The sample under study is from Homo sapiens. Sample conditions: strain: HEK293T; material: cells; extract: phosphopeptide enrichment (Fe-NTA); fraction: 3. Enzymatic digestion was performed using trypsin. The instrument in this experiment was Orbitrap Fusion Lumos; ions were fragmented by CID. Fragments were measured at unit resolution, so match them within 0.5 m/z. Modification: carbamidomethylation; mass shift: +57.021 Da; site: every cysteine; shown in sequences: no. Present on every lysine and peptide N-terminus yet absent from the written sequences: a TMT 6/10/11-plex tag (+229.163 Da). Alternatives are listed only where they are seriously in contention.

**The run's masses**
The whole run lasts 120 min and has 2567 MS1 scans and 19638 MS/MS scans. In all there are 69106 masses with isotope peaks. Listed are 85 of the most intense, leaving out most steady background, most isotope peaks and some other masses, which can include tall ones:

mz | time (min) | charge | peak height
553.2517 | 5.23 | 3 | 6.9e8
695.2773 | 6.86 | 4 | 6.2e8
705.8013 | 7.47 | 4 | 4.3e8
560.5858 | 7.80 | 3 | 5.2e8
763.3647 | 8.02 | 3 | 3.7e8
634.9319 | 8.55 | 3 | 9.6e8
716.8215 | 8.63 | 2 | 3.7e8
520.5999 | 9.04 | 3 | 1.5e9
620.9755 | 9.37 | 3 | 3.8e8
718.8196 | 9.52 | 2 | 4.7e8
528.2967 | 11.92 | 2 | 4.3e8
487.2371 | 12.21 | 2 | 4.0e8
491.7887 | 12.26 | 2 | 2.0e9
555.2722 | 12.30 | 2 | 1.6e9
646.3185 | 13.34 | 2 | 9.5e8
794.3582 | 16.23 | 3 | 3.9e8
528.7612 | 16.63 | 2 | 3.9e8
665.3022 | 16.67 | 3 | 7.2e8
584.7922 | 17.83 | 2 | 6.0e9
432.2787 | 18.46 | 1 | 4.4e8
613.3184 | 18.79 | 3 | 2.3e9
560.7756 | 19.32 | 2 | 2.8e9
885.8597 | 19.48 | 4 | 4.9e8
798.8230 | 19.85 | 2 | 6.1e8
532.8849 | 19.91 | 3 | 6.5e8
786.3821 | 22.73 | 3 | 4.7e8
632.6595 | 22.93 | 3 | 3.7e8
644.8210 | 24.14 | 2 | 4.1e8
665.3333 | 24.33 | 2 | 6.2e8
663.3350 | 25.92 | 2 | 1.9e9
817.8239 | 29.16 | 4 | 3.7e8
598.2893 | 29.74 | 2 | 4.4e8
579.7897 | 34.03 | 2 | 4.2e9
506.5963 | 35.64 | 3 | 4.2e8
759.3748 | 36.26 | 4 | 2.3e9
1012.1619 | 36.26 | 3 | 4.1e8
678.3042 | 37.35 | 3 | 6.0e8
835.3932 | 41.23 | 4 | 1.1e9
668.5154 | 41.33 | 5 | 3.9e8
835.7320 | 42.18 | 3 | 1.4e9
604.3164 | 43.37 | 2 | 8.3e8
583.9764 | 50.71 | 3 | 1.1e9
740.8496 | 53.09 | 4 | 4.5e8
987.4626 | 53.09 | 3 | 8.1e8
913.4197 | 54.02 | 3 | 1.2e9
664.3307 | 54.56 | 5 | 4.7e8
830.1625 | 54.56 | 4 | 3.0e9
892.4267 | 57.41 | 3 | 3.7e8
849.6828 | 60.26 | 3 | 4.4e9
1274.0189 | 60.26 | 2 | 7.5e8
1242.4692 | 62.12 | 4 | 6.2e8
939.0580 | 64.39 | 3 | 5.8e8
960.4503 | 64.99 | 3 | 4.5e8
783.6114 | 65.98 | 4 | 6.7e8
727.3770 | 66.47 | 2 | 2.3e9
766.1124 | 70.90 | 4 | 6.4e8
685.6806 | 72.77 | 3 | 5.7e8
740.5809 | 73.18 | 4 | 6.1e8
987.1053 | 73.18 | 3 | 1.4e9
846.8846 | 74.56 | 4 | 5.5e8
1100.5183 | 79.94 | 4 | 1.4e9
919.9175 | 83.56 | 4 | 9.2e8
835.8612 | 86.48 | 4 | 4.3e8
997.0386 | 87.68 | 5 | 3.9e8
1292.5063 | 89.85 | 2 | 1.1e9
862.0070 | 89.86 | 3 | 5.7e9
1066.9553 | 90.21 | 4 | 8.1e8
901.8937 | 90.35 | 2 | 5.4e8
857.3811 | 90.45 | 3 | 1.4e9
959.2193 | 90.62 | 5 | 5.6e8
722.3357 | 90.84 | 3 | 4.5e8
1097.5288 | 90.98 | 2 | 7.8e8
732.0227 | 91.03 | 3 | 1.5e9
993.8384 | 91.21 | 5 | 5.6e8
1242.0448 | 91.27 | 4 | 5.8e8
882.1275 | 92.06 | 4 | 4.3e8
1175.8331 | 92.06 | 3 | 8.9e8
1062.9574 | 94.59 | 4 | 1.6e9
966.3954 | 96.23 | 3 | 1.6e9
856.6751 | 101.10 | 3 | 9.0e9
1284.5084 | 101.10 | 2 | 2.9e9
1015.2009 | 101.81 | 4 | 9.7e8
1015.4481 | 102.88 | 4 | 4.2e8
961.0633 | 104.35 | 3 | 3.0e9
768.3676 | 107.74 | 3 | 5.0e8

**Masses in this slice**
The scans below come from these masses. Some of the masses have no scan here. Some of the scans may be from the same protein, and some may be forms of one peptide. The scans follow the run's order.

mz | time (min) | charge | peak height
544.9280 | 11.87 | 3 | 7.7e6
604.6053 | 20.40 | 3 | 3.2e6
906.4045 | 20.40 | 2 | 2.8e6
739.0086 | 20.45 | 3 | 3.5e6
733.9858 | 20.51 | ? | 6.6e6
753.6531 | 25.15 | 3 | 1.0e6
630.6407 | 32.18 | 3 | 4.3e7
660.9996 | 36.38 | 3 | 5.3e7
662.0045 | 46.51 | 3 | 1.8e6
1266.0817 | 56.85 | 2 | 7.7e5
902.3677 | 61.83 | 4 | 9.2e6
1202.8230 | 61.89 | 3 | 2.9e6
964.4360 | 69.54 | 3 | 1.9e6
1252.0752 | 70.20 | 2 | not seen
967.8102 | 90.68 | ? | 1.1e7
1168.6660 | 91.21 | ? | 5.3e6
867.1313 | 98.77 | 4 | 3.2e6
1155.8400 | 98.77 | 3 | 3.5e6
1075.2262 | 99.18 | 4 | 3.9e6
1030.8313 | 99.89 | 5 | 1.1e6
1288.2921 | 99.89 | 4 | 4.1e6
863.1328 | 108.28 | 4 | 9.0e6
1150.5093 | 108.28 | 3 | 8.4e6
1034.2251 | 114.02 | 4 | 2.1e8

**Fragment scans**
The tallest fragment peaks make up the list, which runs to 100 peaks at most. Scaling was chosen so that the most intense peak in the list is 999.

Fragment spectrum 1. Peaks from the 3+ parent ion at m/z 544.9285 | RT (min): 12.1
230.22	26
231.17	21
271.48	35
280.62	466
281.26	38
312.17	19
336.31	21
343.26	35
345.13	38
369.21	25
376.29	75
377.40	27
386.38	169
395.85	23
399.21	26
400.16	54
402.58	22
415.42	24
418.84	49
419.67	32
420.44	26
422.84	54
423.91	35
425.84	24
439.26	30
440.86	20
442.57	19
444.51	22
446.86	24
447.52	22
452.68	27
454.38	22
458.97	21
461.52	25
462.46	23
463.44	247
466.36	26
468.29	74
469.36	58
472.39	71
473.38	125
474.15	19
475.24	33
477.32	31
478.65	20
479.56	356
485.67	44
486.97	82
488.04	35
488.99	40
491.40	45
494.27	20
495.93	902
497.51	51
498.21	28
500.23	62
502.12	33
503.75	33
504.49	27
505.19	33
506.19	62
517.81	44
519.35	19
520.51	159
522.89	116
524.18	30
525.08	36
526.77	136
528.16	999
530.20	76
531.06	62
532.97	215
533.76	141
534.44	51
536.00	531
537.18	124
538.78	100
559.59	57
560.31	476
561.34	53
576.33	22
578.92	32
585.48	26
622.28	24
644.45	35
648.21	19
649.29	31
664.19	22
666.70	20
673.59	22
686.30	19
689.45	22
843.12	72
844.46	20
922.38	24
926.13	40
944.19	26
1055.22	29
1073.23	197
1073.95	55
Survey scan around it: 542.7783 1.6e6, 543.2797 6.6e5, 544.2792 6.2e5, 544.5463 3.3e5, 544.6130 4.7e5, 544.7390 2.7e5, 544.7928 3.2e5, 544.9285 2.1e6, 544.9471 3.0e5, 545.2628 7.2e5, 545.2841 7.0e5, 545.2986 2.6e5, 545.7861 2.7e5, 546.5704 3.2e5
What it could be: {"TSDT(+79.97)ETEPSK": "65%", "TS(+79.97)DTETEPSK": "20%", "T(+79.97)SDTETEPSK": "5%"}
The site of the modification is ambiguous.
What each peak is (top candidate): 280.62 = y3++ | 376.29 = y1 | 377.40 = y1 M+1 | 463.44 = y2 | 505.19 = a3 | 528.16 = b7-H2O++ | 560.31 = y3 | 561.34 = y3 M+1 | 689.45 = y4 | 1073.23 = b7

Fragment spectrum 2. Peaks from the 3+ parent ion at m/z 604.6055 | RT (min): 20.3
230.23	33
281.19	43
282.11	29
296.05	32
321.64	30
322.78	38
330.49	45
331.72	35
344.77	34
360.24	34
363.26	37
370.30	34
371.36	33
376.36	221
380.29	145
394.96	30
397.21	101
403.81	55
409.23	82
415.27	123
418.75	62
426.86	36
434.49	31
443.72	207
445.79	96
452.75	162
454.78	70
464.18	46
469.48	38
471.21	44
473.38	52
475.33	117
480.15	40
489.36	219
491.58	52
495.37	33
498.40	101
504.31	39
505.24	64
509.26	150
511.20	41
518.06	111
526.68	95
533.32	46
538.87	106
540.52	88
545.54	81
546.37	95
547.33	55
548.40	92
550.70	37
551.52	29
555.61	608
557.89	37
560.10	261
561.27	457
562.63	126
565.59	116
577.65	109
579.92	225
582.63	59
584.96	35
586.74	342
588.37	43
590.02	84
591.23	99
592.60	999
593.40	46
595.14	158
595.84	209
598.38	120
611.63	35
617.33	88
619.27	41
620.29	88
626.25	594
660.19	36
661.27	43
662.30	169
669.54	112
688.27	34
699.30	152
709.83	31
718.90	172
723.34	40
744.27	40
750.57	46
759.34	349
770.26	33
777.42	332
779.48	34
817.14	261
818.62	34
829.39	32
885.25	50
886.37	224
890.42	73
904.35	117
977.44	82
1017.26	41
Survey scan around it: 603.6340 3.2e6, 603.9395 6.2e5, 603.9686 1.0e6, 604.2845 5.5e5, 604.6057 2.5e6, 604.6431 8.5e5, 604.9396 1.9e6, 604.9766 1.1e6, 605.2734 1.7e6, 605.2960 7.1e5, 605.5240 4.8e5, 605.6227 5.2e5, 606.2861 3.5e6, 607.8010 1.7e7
What it could be: {"S(+79.97)PPPESMDTPTSTR": "99%"}
What each peak is: 363.26 = y3 | 397.21 = b1 | 454.78 = y8++ | 464.18 = y4 | 498.40 = y9++ | 509.26 = b7-H2O++ | 518.06 = b7++ | 526.68 = b8-H3PO4++ | 561.27 = y5 | 562.63 = y10++ | 591.23 = b3 | 617.33 = b9-H2O++ | 626.25 = b9++ | 662.30 = y6 | 688.27 = b4 | 777.42 = y7 | 817.14 = b5 | 886.37 = b6-H2O | 904.35 = b6

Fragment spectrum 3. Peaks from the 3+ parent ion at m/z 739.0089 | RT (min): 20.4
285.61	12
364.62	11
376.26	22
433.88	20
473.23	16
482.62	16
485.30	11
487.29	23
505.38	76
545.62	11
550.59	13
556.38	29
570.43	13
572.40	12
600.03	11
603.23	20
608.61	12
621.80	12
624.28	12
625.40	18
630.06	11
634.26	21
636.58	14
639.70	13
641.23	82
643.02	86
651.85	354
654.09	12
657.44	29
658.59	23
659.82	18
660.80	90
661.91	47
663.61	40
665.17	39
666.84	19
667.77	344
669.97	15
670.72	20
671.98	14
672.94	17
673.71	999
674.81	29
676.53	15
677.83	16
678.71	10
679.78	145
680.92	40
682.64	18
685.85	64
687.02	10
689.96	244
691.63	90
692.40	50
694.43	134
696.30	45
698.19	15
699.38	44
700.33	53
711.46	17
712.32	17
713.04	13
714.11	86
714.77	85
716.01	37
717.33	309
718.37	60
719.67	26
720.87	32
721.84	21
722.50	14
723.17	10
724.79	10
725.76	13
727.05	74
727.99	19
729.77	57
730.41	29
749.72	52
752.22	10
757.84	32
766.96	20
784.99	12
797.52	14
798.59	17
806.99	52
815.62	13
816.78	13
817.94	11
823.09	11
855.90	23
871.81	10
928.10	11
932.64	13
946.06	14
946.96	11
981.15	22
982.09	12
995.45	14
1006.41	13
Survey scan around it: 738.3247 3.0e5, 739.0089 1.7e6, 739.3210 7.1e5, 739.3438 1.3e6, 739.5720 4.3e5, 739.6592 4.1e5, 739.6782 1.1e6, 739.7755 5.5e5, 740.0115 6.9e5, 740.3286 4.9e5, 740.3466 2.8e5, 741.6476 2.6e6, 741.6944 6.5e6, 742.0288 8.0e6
What it could be: {"RVSRS(+79.97)S(+79.97)FSSDPDEK": "80%"}
What each peak is: 376.26 = y1 | 487.29 = y2-H2O | 505.38 = y2 | 556.38 = b7-H3PO4++ | 651.85 = y9-H2O++ | 660.80 = y9++ | 699.38 = y4-H2O | 717.33 = y4 | 718.37 = y4 M+1 | 806.99 = b12-H3PO4++ | 855.90 = b12++

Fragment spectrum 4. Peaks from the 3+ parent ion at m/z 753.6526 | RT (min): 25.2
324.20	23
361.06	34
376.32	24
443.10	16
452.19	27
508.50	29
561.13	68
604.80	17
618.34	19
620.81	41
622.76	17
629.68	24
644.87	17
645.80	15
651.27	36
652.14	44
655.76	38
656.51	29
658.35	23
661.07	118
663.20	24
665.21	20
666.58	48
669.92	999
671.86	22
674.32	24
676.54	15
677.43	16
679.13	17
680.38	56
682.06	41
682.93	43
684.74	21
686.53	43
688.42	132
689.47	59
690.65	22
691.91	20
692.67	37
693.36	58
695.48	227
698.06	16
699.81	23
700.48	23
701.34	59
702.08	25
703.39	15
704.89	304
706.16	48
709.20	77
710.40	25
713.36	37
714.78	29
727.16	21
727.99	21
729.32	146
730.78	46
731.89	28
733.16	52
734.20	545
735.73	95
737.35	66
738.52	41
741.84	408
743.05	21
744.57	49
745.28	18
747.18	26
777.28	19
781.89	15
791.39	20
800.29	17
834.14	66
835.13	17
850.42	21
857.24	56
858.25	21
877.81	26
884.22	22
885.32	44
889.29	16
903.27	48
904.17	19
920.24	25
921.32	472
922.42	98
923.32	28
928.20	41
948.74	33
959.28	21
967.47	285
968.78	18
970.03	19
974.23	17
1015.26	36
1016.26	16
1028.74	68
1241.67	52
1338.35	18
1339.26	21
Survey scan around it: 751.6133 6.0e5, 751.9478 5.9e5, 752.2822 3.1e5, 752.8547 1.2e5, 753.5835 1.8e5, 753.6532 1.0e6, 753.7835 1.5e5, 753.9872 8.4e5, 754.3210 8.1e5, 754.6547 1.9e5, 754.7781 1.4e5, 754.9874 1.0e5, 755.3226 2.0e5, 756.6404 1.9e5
What it could be: {"MPCESSPPESADT(+79.97)PTSTR": "55%", "MPCESSPPES(+79.97)ADTPTSTR": "25%", "MPCESSPPESADTPTS(+79.97)TR": "5%"}
The site of the modification is ambiguous.
What each peak is (top candidate): 361.06 = b1 | 561.13 = y5 | 661.07 = y12-H2O++ or y12-NH3++ | 669.92 = y12++ | 713.36 = y13++ | 729.32 = b4-H2O | 741.84 = y6 | 747.18 = b4 | 834.14 = b5 | 835.13 = b5 M+1 | 857.24 = y7 | 858.25 = y7 M+1 | 903.27 = b6-H2O | 904.17 = b6-H2O M+1 | 921.32 = b6 | 922.42 = b6 M+1 | 928.20 = y8 | 1015.26 = y9 | 1016.26 = y9 M+1

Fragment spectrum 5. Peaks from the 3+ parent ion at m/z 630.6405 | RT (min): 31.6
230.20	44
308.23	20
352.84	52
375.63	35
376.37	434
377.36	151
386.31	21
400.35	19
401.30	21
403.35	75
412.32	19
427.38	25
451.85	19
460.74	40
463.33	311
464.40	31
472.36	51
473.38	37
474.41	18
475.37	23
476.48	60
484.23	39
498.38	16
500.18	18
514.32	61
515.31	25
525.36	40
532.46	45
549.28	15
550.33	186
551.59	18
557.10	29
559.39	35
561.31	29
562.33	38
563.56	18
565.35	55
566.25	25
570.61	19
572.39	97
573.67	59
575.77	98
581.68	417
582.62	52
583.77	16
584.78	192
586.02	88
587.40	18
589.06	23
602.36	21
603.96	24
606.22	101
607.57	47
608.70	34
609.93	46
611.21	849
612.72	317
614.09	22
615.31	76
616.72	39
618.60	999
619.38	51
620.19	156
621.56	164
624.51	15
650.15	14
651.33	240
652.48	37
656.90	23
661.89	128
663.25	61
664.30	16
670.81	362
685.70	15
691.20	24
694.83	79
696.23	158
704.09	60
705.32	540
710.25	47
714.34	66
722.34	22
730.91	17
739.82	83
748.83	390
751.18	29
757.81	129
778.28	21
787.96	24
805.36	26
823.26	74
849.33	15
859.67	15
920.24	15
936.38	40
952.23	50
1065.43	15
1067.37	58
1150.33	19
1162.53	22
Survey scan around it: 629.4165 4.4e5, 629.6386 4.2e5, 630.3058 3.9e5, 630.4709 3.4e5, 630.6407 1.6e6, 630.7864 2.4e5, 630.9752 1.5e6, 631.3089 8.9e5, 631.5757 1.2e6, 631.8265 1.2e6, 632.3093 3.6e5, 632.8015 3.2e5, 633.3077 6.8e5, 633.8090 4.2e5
What it could be: {"SS(+79.97)PELEDTATSSK": "80%", "S(+79.97)SPELEDTATSSK": "15%"}
The site of the modification is ambiguous.
What each peak is (top candidate): 376.37 = y1 | 377.36 = y1 M+1 | 386.31 = b2-H3PO4 | 463.33 = y2 | 464.40 = y2 M+1 | 484.23 = b2 | 550.33 = y3 | 575.77 = b8-H2O++ | 584.78 = b8++ | 611.21 = b9-H2O++ | 620.19 = b9++ | 651.33 = y4 | 652.48 = y4 M+1 | 661.89 = b10-H2O++ | 670.81 = b10++ | 704.09 = y11++ | 705.32 = b11-H2O++ or y5-NH3 | 710.25 = b4 | 722.34 = y5 | 748.83 = b12-H2O++ | 757.81 = b12++

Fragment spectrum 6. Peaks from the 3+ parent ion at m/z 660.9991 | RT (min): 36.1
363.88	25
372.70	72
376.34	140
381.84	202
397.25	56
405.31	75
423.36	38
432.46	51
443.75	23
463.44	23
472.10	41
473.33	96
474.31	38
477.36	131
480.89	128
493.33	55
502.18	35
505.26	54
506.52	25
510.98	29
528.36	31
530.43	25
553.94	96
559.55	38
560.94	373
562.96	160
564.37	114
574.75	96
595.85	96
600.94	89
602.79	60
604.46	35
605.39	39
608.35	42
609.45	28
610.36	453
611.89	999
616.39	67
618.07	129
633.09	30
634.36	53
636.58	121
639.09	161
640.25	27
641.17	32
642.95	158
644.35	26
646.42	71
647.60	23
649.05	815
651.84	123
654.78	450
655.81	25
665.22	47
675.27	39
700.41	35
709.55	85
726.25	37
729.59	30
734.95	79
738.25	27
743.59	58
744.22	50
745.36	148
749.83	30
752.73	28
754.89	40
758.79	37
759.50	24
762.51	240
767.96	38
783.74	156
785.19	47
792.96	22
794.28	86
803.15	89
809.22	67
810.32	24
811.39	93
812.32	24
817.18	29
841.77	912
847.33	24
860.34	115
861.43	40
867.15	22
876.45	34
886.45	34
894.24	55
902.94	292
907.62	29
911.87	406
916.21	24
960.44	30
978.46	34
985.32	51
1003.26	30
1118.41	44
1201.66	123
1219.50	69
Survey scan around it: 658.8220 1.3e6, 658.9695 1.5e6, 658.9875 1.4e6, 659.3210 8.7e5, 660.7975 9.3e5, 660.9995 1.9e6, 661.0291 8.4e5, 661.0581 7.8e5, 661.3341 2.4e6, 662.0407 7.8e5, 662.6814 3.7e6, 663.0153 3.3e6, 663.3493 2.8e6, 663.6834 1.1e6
What it could be: {"S(+79.97)PPPESVDTPTSTK": "70%", "SPPPES(+79.97)VDTPTSTK": "25%"}
The site of the modification is ambiguous.
What each peak is (top candidate): 376.34 = y1 | 381.84 = y5++ | 397.25 = b1 | 477.36 = y2 | 480.89 = y7-H2O++ | 564.37 = y3 | 610.36 = b9++ | 709.55 = b11++ | 762.51 = y5 | 1118.41 = b8 | 1201.66 = b9-H2O | 1219.50 = b9

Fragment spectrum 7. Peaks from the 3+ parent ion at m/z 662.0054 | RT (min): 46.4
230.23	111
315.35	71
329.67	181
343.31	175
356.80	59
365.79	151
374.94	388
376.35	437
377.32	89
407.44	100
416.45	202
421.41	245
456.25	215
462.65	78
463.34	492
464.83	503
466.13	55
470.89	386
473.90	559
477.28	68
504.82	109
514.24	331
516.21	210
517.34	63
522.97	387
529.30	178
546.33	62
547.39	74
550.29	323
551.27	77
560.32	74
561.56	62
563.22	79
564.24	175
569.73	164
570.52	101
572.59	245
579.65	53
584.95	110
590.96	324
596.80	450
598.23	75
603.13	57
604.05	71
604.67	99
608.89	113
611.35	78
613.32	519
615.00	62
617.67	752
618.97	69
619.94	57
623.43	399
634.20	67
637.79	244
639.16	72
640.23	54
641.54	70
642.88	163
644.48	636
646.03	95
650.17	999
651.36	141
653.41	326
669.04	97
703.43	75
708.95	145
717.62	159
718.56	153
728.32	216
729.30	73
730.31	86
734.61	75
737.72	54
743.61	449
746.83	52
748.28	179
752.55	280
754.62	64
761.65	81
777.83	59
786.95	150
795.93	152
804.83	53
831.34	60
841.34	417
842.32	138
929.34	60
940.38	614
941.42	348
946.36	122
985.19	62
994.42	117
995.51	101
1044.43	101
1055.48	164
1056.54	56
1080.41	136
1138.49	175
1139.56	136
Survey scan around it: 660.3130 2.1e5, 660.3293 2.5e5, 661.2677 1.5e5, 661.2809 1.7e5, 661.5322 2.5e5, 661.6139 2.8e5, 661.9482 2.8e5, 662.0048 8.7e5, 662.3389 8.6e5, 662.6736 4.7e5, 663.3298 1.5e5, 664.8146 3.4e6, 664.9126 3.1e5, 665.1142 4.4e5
What it could be: {"ASQPDLVDT(+79.97)PTSSK": "99%"}
What each peak is: 374.94 = y5++ | 376.35 = y1 | 377.32 = y1 M+1 | 416.45 = y6-H3PO4++ | 463.34 = y2 | 470.89 = b7++ | 473.90 = y7-H3PO4++ | 516.21 = b3 | 517.34 = b3 M+1 | 522.97 = y7++ | 550.29 = y3 | 551.27 = y3 M+1 | 569.73 = b9-H3PO4++ | 572.59 = y8++ | 613.32 = b4 | 669.04 = b11-H3PO4++ | 708.95 = b11-H2O++ | 728.32 = b5 | 729.30 = b5 M+1 | 730.31 = y5-H2O | 748.28 = y5 | 752.55 = b12-H2O++ | 761.65 = b12++ | 795.93 = b13-H2O++ | 804.83 = b13++ | 831.34 = y6-H3PO4 | 841.34 = b6 | 929.34 = y6 | 940.38 = b7 | 941.42 = b7 M+1 | 1044.43 = y7 | 1055.48 = b8 | 1056.54 = b8 M+1 | 1138.49 = b9-H3PO4 | 1139.56 = b9-H3PO4 M+1

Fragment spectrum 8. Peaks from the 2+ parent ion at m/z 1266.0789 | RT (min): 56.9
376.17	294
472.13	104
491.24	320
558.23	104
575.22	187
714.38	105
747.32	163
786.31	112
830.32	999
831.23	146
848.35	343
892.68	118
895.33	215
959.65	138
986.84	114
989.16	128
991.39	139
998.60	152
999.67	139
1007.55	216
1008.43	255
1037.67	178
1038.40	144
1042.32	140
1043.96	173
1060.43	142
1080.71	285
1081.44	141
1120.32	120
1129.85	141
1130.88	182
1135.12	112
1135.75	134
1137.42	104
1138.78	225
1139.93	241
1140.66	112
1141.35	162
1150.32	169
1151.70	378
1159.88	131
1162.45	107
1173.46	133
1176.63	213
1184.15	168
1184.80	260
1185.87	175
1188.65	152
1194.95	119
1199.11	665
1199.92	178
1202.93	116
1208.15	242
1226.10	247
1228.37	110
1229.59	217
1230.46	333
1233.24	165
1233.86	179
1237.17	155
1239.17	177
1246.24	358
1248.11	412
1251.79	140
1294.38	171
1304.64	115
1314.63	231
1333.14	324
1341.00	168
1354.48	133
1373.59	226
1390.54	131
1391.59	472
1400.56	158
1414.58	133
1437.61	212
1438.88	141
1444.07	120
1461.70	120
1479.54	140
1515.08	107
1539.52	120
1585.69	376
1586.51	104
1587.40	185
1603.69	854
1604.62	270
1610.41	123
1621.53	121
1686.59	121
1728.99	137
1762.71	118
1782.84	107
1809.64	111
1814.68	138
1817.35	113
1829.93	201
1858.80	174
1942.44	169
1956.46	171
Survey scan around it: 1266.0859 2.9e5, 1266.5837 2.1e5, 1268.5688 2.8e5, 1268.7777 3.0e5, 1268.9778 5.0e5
What it could be: {"ELFQT(+79.97)PDHTEESTTDDK": "80%", "ELFQTPDHTEES(+79.97)TTDDK": "5%", "ELFQTPDHT(+79.97)EESTTDDK": "5%"}
The site of the modification is ambiguous.
What each peak is (top candidate): 376.17 = y1 | 472.13 = b2 | 491.24 = y2 | 747.32 = b4 | 830.32 = b5-H3PO4 | 831.23 = b5-H3PO4 M+1 | 895.33 = y6 | 1007.55 = b6-H2O or y7-NH3 | 1008.43 = b6-NH3 | 1140.66 = b7 | 1373.59 = y10-H2O | 1391.59 = y10 | 1603.69 = y12 | 1604.62 = y12 M+1 | 1686.59 = y13-H3PO4 | 1814.68 = y14-H3PO4

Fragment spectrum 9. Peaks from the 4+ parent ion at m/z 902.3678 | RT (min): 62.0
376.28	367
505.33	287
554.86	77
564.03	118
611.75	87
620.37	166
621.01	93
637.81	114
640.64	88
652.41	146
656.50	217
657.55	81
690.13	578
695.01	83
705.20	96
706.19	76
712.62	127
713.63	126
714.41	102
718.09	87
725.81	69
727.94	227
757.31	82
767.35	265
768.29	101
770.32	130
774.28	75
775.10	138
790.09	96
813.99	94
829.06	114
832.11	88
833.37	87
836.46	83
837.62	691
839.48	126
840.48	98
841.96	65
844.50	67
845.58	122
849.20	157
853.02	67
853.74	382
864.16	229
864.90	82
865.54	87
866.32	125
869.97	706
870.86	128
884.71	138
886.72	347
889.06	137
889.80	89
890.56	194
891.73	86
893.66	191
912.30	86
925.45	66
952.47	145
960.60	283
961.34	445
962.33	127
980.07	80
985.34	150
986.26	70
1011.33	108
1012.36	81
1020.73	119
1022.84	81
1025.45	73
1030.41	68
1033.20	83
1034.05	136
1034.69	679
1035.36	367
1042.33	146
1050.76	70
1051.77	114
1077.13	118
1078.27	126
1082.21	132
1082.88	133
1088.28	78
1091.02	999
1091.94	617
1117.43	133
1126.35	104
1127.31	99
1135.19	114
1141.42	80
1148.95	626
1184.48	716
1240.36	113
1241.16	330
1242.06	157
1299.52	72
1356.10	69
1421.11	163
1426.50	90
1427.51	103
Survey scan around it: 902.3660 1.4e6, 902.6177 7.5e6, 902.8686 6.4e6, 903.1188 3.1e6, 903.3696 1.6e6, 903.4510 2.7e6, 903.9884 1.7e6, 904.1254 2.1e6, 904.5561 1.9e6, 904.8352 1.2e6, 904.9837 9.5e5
What it could be: {"SQLDDHPES(+79.97)DDEENFIDANDDEDM(+15.99)EK": "90%", "S(+79.97)QLDDHPESDDEENFIDANDDEDM(+15.99)EK": "5%"}
The site of the modification is ambiguous.
What each peak is (top candidate): 376.28 = y1 | 505.33 = y2 | 621.01 = y8++ | 652.41 = y3 | 656.50 = y9++ or b4-NH3 | 725.81 = b11-H3PO4++ | 767.35 = y4 | 768.29 = y4 M+1 | 770.32 = b5-H2O or y11++ | 775.10 = b11++ | 839.48 = b12++ | 925.45 = b6 | 961.34 = b14++ | 1011.33 = y6 | 1012.36 = y6 M+1 | 1025.45 = b15-H2O++ | 1030.41 = y15++ | 1034.69 = b15++ | 1091.02 = b16++ | 1126.35 = y7 | 1135.19 = b18-H3PO4++ | 1148.95 = b17++ | 1184.48 = b18++ | 1240.36 = y8 | 1241.16 = b19++ | 1356.10 = b21++ | 1426.50 = y10

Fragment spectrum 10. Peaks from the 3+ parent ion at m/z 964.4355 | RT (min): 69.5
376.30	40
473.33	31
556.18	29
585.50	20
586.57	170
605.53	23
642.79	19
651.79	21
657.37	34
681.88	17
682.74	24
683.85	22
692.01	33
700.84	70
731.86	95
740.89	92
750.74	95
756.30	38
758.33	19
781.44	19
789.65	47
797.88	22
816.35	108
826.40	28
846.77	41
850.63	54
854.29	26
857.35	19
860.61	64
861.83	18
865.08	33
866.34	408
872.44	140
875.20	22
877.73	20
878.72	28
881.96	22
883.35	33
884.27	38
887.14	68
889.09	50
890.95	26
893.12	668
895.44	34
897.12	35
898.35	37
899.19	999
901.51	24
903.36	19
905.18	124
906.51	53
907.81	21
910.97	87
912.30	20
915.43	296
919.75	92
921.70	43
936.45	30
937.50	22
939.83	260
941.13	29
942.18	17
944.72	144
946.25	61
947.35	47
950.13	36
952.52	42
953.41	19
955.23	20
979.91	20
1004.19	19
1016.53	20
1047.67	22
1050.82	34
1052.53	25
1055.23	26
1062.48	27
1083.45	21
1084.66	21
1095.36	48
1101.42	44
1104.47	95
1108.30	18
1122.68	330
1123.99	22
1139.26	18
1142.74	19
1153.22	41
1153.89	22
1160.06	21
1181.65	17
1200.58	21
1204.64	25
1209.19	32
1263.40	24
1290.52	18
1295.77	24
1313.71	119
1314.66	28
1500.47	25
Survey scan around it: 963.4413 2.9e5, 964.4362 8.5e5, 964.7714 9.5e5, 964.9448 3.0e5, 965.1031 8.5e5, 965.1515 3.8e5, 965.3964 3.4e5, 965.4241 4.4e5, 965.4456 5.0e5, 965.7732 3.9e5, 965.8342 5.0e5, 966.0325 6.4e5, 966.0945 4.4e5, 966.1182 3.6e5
What it could be: {"RVS(+79.97)RSS(+79.97)FS(+79.97)SDPDESEGIPLK": "15%", "RVS(+79.97)RSS(+79.97)FSS(+79.97)DPDESEGIPLK": "15%", "RVSRS(+79.97)S(+79.97)FS(+79.97)SDPDESEGIPLK": "15%", "RVS(+79.97)RS(+79.97)SFS(+79.97)SDPDESEGIPLK": "15%"}
The site of the modification is ambiguous.
What each peak is (top candidate): 376.30 = y1 | 586.57 = y3 | 657.37 = y10++ | 731.86 = b16+++ | 740.89 = b10-H3PO4++ | 846.77 = b12-H3PO4++ | 866.34 = y14-H3PO4++ | 895.44 = b5 | 915.43 = y14++ | 950.13 = y15-H3PO4++ | 1062.48 = b6 | 1104.47 = b17-H3PO4++ | 1153.22 = b18-H3PO4++ | 1313.71 = y10 | 1314.66 = y10 M+1

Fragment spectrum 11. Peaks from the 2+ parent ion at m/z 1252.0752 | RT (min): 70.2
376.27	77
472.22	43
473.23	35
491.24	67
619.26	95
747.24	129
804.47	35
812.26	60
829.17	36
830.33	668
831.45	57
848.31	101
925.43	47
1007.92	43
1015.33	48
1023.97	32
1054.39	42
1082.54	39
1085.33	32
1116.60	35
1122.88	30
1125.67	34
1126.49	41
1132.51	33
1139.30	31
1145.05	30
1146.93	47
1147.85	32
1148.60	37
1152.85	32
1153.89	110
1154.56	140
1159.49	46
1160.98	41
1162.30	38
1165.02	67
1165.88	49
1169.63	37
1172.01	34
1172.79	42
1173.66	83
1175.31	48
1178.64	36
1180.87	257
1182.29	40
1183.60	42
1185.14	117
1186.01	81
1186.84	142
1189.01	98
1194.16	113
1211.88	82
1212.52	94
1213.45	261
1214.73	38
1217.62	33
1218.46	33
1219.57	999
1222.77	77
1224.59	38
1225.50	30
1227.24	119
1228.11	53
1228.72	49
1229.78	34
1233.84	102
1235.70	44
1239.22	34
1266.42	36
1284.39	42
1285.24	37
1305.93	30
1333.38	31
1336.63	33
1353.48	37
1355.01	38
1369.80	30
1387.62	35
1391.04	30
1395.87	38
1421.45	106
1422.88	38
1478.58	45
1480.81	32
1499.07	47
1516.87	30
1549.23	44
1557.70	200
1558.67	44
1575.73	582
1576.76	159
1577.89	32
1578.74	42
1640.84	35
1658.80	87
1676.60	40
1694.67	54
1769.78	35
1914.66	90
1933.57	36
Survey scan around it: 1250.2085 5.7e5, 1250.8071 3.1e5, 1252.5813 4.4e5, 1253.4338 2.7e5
What it could be: {"ELFQT(+79.97)PGHTEESMTDDK": "99%"}
What each peak is: 376.27 = y1 | 472.22 = b2 | 491.24 = y2 | 619.26 = b3 | 747.24 = b4 | 830.33 = b5-H3PO4 | 831.45 = b5-H3PO4 M+1 | 925.43 = y6 | 1082.54 = b7 | 1219.57 = b8 | 1266.42 = y9-H2O | 1284.39 = y9 | 1285.24 = y9 M+1 | 1421.45 = y10 | 1478.58 = y11 | 1480.81 = b11-H3PO4 | 1557.70 = y12-H2O | 1575.73 = y12 | 1576.76 = y12 M+1 | 1578.74 = b11 | 1658.80 = y13-H3PO4 | 1914.66 = b15-H3PO4

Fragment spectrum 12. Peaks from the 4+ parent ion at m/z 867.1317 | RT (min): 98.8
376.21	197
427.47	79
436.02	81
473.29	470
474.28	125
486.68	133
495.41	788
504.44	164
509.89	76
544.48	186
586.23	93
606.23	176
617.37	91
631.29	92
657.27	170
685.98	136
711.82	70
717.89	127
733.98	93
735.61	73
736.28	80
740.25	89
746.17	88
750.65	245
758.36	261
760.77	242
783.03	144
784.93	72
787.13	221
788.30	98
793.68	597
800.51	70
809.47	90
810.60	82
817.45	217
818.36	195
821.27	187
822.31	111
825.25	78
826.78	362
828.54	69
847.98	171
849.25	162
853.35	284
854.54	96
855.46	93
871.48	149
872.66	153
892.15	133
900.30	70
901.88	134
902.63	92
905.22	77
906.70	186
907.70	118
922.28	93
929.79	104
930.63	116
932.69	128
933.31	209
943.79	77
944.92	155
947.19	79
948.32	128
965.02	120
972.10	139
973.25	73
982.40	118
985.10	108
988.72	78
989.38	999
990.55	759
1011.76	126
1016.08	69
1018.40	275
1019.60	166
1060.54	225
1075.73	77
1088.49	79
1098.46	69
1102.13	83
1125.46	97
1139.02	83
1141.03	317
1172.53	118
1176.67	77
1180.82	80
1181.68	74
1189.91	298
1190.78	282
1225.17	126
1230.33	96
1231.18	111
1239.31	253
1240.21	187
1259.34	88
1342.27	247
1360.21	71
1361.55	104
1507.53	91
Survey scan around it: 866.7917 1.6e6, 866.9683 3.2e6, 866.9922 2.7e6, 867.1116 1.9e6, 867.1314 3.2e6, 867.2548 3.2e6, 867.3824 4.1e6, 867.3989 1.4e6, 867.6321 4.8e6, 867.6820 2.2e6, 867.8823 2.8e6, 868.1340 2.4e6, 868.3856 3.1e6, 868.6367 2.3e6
What it could be: {"ENLATLFGDM(+15.99)EDLT(+79.97)DEEEVPASQSTENR": "99%"}
What each peak is: 473.29 = b2 | 474.28 = b2 M+1 | 495.41 = y9++ | 586.23 = b3 | 606.23 = y5 | 657.27 = b4 | 758.36 = b5 | 821.27 = y7 | 822.31 = y7 M+1 | 853.35 = b6-H2O | 854.54 = b6-H2O M+1 | 871.48 = b6 | 892.15 = y8 | 947.19 = b15-H3PO4++ | 989.38 = y9 | 990.55 = y9 M+1 | 1016.08 = y18-H3PO4++ | 1018.40 = b7 | 1060.54 = b16++ | 1088.49 = y10 | 1172.53 = b9-H2O | 1189.91 = b19-H3PO4++ or b18++ | 1239.31 = b19++

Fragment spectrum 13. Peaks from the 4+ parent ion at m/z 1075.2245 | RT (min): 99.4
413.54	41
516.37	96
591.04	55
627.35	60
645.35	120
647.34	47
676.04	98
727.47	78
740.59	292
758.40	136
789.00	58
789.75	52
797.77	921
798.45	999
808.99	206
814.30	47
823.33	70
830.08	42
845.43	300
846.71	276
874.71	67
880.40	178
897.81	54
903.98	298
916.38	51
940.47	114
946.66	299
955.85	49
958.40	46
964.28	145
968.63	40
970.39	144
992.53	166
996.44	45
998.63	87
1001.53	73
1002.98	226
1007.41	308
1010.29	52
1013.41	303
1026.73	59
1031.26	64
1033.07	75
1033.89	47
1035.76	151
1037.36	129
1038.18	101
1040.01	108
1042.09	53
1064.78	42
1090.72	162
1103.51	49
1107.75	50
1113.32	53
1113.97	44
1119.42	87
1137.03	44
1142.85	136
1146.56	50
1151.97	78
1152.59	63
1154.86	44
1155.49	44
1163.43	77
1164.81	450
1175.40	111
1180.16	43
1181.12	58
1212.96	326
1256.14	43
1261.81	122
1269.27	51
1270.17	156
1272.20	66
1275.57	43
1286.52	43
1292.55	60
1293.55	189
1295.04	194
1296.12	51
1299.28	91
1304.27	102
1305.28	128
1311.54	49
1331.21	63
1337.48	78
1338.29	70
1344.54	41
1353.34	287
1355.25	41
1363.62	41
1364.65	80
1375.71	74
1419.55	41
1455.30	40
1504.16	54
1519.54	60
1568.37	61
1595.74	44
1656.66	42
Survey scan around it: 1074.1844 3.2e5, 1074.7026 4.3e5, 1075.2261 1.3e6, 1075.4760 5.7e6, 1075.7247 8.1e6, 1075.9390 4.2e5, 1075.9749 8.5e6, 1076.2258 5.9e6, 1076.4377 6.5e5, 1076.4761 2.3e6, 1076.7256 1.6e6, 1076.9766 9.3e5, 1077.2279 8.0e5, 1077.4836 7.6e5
What it could be: {"RPWRPEEAVEDPDEEDEDNTS(+79.97)EAENGFSLEEVLR": "65%", "RPWRPEEAVEDPDEEDEDNT(+79.97)SEAENGFSLEEVLR": "35%"}
The site of the modification is ambiguous.
What each peak is (top candidate): 516.37 = y4 | 627.35 = y5-H2O | 645.35 = y5 | 676.04 = b9++ | 740.59 = b10++ | 758.40 = y6 | 797.77 = b11++ | 808.99 = b18+++ | 845.43 = y7 | 846.71 = b12++ or b19+++ | 903.98 = b13++ | 946.66 = y17-H3PO4++ or b22-H3PO4+++ | 970.39 = b23-H3PO4+++ | 992.53 = y8 | 1002.98 = b23+++ | 1013.41 = b24-H3PO4+++ | 1090.72 = b16++ | 1119.42 = b27-H3PO4+++ | 1212.96 = b18++ | 1261.81 = b30+++ | 1275.57 = y11-NH3 | 1292.55 = y11 | 1295.04 = y22-H2O++ | 1304.27 = y22++ | 1363.62 = y12

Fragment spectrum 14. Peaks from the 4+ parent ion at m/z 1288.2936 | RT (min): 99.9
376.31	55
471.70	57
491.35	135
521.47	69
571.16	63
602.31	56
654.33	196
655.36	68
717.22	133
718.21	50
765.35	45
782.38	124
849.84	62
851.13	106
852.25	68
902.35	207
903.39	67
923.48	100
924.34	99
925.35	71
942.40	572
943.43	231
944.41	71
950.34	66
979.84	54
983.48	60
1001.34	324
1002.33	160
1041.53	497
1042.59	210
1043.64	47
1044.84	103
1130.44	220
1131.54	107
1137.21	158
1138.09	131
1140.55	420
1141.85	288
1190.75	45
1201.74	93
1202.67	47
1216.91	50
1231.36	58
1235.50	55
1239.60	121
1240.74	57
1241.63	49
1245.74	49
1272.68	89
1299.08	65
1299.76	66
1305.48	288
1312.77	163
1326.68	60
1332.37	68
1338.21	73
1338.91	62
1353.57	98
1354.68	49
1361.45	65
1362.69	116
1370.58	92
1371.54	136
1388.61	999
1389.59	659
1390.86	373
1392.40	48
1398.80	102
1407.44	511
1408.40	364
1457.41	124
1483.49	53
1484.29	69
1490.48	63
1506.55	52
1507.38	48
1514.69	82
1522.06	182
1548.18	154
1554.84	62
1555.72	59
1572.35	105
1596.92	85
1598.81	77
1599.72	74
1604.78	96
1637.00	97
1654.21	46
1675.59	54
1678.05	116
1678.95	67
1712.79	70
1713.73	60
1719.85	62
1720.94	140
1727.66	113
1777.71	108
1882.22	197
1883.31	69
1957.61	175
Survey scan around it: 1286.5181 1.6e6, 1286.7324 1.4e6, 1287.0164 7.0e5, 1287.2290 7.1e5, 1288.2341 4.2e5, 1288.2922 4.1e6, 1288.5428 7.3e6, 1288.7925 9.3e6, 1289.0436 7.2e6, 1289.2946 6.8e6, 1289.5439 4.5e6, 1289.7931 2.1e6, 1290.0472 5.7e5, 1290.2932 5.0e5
What it could be: {"DGAEDGQVEEEPLNS(+79.97)EDDVS(+79.97)DEEGQELFDTENVVVCQYDK": "90%"}
What each peak is: 376.31 = y1 | 471.70 = y5++ | 491.35 = y2 | 602.31 = b4 | 654.33 = y3 | 655.36 = y3 M+1 | 717.22 = b5 | 718.21 = b5 M+1 | 765.35 = y4-NH3 | 782.38 = y4 | 849.84 = y12++ | 902.35 = b7 | 903.39 = b7 M+1 | 923.48 = y13++ | 942.40 = y5 | 943.43 = y5 M+1 | 983.48 = b8-H2O | 1001.34 = b8 | 1002.33 = b8 M+1 | 1041.53 = y6 | 1042.59 = y6 M+1 | 1130.44 = b9 | 1131.54 = b9 M+1 | 1137.21 = y17++ | 1140.55 = y7 | 1201.74 = y18++ | 1239.60 = y8 | 1240.74 = y8 M+1 | 1353.57 = y9 | 1354.68 = y9 M+1 | 1370.58 = b11-H2O | 1371.54 = b11-NH3 | 1388.61 = b11 | 1389.59 = b11 M+1 | 1390.86 = b23-H3PO4++ | 1407.44 = y21++ | 1596.92 = b26++ | 1598.81 = b13 | 1599.72 = b13 M+1 | 1678.05 = b28-H3PO4++ | 1712.79 = b14 | 1713.73 = b14 M+1 | 1719.85 = y26++ | 1727.66 = y27-H3PO4++ | 1882.22 = y29++

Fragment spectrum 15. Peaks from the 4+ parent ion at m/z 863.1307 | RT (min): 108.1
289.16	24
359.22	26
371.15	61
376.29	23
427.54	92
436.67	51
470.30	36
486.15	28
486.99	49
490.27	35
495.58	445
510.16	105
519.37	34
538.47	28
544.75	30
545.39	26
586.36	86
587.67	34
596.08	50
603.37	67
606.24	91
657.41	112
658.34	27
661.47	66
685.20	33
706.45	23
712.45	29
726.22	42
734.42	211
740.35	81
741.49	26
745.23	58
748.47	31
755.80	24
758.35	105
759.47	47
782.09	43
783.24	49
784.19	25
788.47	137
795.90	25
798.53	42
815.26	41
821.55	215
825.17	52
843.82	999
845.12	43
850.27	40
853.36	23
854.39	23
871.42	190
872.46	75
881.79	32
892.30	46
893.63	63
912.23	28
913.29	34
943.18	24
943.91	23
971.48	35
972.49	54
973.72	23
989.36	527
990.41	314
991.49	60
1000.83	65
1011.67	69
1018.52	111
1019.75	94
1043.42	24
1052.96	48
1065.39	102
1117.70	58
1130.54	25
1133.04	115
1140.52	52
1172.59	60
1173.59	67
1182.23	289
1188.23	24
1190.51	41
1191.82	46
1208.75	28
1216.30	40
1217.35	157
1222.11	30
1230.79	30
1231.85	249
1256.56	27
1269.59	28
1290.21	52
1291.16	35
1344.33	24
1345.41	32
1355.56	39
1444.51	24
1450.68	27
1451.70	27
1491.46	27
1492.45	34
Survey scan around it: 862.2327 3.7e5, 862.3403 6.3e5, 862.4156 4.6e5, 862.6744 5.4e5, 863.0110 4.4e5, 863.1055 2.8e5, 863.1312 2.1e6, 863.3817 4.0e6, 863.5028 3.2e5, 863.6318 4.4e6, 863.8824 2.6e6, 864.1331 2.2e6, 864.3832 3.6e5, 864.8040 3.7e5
Compared with scan 12, this peptide measures about 16.00 Da lighter. The peaks in common include scan 12's b5, b6, b7, y5, y7, y8, y9 and y9++.
What it could be: {"ENLATLFGDMEDLT(+79.97)DEEEVPASQSTENR": "99%"}
What each peak is: 289.16 = y2 | 359.22 = b1 | 495.58 = y9++ | 586.36 = b3 | 606.24 = y5 | 657.41 = b4 | 658.34 = b4 M+1 | 734.42 = y6 | 740.35 = b5-H2O | 741.49 = b5-H2O M+1 | 758.35 = b5 | 759.47 = b5 M+1 | 795.90 = y14++ | 821.55 = y7 | 871.42 = b6 | 872.46 = b6 M+1 | 892.30 = y8 | 989.36 = y9 | 990.41 = y9 M+1 | 1018.52 = b7 | 1065.39 = y18++ | 1130.54 = y19++ | 1182.23 = b19-H3PO4++ | 1190.51 = b9 | 1217.35 = y11 | 1450.68 = b11 | 1451.70 = b11 M+1

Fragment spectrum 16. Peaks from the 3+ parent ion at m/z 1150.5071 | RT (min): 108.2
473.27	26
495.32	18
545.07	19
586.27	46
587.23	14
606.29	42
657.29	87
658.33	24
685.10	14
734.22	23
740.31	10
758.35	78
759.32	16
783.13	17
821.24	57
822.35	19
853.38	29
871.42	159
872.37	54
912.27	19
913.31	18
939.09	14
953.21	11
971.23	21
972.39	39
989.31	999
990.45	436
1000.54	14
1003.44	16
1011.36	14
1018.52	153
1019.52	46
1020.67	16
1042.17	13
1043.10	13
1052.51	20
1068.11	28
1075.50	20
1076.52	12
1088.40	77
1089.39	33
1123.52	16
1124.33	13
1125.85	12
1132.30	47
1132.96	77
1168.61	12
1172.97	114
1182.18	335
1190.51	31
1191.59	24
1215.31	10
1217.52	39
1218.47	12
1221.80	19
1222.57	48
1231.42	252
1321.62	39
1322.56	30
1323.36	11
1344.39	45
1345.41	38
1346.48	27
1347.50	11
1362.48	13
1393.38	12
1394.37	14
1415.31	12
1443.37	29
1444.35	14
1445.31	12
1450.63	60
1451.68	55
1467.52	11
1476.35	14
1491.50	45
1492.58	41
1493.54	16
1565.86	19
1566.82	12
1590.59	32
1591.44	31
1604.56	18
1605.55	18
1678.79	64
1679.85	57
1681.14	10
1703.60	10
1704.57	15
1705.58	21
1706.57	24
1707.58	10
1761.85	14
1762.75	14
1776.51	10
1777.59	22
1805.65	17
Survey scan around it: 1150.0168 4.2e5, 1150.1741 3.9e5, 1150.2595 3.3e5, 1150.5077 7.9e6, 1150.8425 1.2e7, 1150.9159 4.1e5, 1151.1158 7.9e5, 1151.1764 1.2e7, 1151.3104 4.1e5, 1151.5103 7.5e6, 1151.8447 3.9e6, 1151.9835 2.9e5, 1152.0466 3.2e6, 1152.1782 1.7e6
Same neutral mass as scan 15, at another charge and at about the same time. Shared peaks include that scan's b7, b9, b11, y5, y6, y7, y9 and y11.
What it could be: {"ENLATLFGDMEDLT(+79.97)DEEEVPASQSTENR": "99%"}
What each peak is: 473.27 = b2 | 586.27 = b3 | 587.23 = b3 M+1 | 606.29 = y5 | 657.29 = b4 | 658.33 = b4 M+1 | 734.22 = y6 | 758.35 = b5 | 759.32 = b5 M+1 | 821.24 = y7 | 822.35 = y7 M+1 | 853.38 = b6-H2O | 871.42 = b6 | 872.37 = b6 M+1 | 972.39 = y9-NH3 | 989.31 = y9 | 990.45 = y9 M+1 | 1018.52 = b7 | 1019.52 = b7 M+1 | 1052.51 = b16++ | 1068.11 = b17-H3PO4++ | 1075.50 = b8 | 1076.52 = b8 M+1 | 1088.40 = y10 | 1089.39 = y10 M+1 | 1132.96 = b18-H3PO4++ | 1172.97 = b18-H2O++ or b18-NH3++ | 1182.18 = b19-H3PO4++ | 1190.51 = b9 | 1191.59 = b9 M+1 | 1217.52 = y11 | 1218.47 = y11 M+1 | 1231.42 = b19++ | 1321.62 = b10 | 1322.56 = b10 M+1 | 1450.63 = b11 | 1451.68 = b11 M+1 | 1590.59 = y14 | 1591.44 = y14 M+1 | 1678.79 = b13 | 1679.85 = b13 M+1

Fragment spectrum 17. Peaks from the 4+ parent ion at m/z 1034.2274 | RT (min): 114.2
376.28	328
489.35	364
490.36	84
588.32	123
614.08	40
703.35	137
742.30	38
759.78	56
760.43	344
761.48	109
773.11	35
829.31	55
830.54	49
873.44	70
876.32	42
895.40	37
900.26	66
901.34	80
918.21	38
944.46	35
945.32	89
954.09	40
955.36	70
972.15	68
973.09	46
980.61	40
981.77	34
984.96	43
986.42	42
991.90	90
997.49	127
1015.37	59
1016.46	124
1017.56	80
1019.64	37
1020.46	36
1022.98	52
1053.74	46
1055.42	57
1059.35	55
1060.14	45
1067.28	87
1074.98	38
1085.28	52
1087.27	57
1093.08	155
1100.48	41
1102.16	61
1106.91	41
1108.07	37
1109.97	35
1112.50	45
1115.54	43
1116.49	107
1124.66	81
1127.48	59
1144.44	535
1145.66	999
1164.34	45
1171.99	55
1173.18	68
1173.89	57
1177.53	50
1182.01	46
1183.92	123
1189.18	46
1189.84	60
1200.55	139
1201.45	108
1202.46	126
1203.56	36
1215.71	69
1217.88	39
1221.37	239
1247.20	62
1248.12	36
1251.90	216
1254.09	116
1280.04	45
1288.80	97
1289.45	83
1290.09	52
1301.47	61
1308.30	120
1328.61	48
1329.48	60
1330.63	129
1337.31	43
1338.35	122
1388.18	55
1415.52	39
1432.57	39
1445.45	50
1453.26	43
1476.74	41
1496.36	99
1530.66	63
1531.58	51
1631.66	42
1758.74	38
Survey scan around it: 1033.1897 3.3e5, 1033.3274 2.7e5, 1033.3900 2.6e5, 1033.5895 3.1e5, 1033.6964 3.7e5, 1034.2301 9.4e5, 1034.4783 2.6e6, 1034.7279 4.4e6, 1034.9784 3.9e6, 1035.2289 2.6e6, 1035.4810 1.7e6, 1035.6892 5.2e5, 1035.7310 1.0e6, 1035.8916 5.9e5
What it could be: {"ALENGDADEPSFS(+79.97)DPEDFVDDVSEEELLGDVLK": "60%", "ALENGDADEPS(+79.97)FSDPEDFVDDVSEEELLGDVLK": "30%", "ALENGDADEPSFSDPEDFVDDVS(+79.97)EEELLGDVLK": "5%"}
The site of the modification is ambiguous.
What each peak is (top candidate): 376.28 = y1 | 489.35 = y2 | 490.36 = y2 M+1 | 588.32 = y3 | 703.35 = y4 | 760.43 = y5 | 761.48 = y5 M+1 | 829.31 = b6 | 873.44 = y6 | 895.40 = y14++ | 997.49 = b8-H2O | 1015.37 = b8 | 1115.54 = y8 | 1116.49 = a9 | 1127.48 = b9-NH3 | 1144.44 = b9 | 1189.18 = y19++ | 1221.37 = b20-H2O++ | 1288.80 = b22-H3PO4++

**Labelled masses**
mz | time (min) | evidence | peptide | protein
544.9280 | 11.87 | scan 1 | TSDT(+79.97)ETEPSK (site uncertain) | MKI67
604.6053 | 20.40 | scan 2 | S(+79.97)PPPESMDTPTSTR | MKI67
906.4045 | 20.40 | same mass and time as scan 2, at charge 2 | S(+79.97)PPPESMDTPTSTR | MKI67
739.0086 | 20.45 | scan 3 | RVSRS(+79.97)S(+79.97)FSSDPDEK (uncertain) | MKI67, if the peptide is right
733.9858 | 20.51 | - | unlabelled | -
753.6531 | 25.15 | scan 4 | MPCESSPPESADT(+79.97)PTSTR (site uncertain) | MKI67
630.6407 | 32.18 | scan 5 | SS(+79.97)PELEDTATSSK (site uncertain) | MKI67
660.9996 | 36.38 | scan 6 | S(+79.97)PPPESVDTPTSTK (site uncertain) | MKI67
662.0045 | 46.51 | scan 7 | ASQPDLVDT(+79.97)PTSSK | MKI67
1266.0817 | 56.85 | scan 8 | ELFQT(+79.97)PDHTEESTTDDK (site uncertain) | MKI67
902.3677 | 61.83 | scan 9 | SQLDDHPES(+79.97)DDEENFIDANDDEDM(+15.99)EK (site uncertain) | CEBPZ
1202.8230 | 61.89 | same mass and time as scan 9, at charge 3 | SQLDDHPES(+79.97)DDEENFIDANDDEDM(+15.99)EK (site uncertain) | CEBPZ
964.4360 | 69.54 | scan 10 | RVS(+79.97)RSS(+79.97)FS(+79.97)SDPDESEGIPLK (only a guess) | a variant or close relative of MKI67, if the peptide is right
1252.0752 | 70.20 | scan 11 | ELFQT(+79.97)PGHTEESMTDDK | MKI67
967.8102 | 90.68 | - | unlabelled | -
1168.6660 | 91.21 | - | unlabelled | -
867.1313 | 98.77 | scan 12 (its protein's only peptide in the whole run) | ENLATLFGDM(+15.99)EDLT(+79.97)DEEEVPASQSTENR | MCM10 (rests on one peptide)
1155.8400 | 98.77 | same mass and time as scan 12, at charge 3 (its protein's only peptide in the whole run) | ENLATLFGDM(+15.99)EDLT(+79.97)DEEEVPASQSTENR | MCM10 (rests on one peptide)
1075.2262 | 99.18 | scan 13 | RPWRPEEAVEDPDEEDEDNTS(+79.97)EAENGFSLEEVLR (site uncertain) | CEBPZ
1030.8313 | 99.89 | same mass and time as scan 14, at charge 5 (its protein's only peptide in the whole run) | DGAEDGQVEEEPLNS(+79.97)EDDVS(+79.97)DEEGQELFDTENVVVCQYDK | GTF2A1 (rests on one peptide)
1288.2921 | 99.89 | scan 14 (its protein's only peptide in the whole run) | DGAEDGQVEEEPLNS(+79.97)EDDVS(+79.97)DEEGQELFDTENVVVCQYDK | GTF2A1 (rests on one peptide)
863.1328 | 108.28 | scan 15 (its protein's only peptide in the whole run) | ENLATLFGDMEDLT(+79.97)DEEEVPASQSTENR | MCM10 (rests on one peptide)
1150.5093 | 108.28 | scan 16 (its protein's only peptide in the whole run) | ENLATLFGDMEDLT(+79.97)DEEEVPASQSTENR | MCM10 (rests on one peptide)
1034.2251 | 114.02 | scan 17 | ALENGDADEPSFS(+79.97)DPEDFVDDVSEEELLGDVLK (site uncertain) | EIF3B

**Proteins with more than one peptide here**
- Scans 1, 2, 4, 5, 6, 7, 8 and 11: 8 peptides of Proliferation marker protein Ki-67 (MKI67, P46013). These scans cover residues 858-867, 1131-1144, 1371-1388, 1739-1752, 1959-1975, 2081-2097, 2105-2118 and 2827-2839 of its 3256 residues. Scans 3 and 10 may belong here too.
- Scans 9 and 13: 2 peptides of CCAAT/enhancer-binding protein zeta (CEBPZ, Q03701). These scans cover residues 14-47 and 621-646 of its 1054 residues.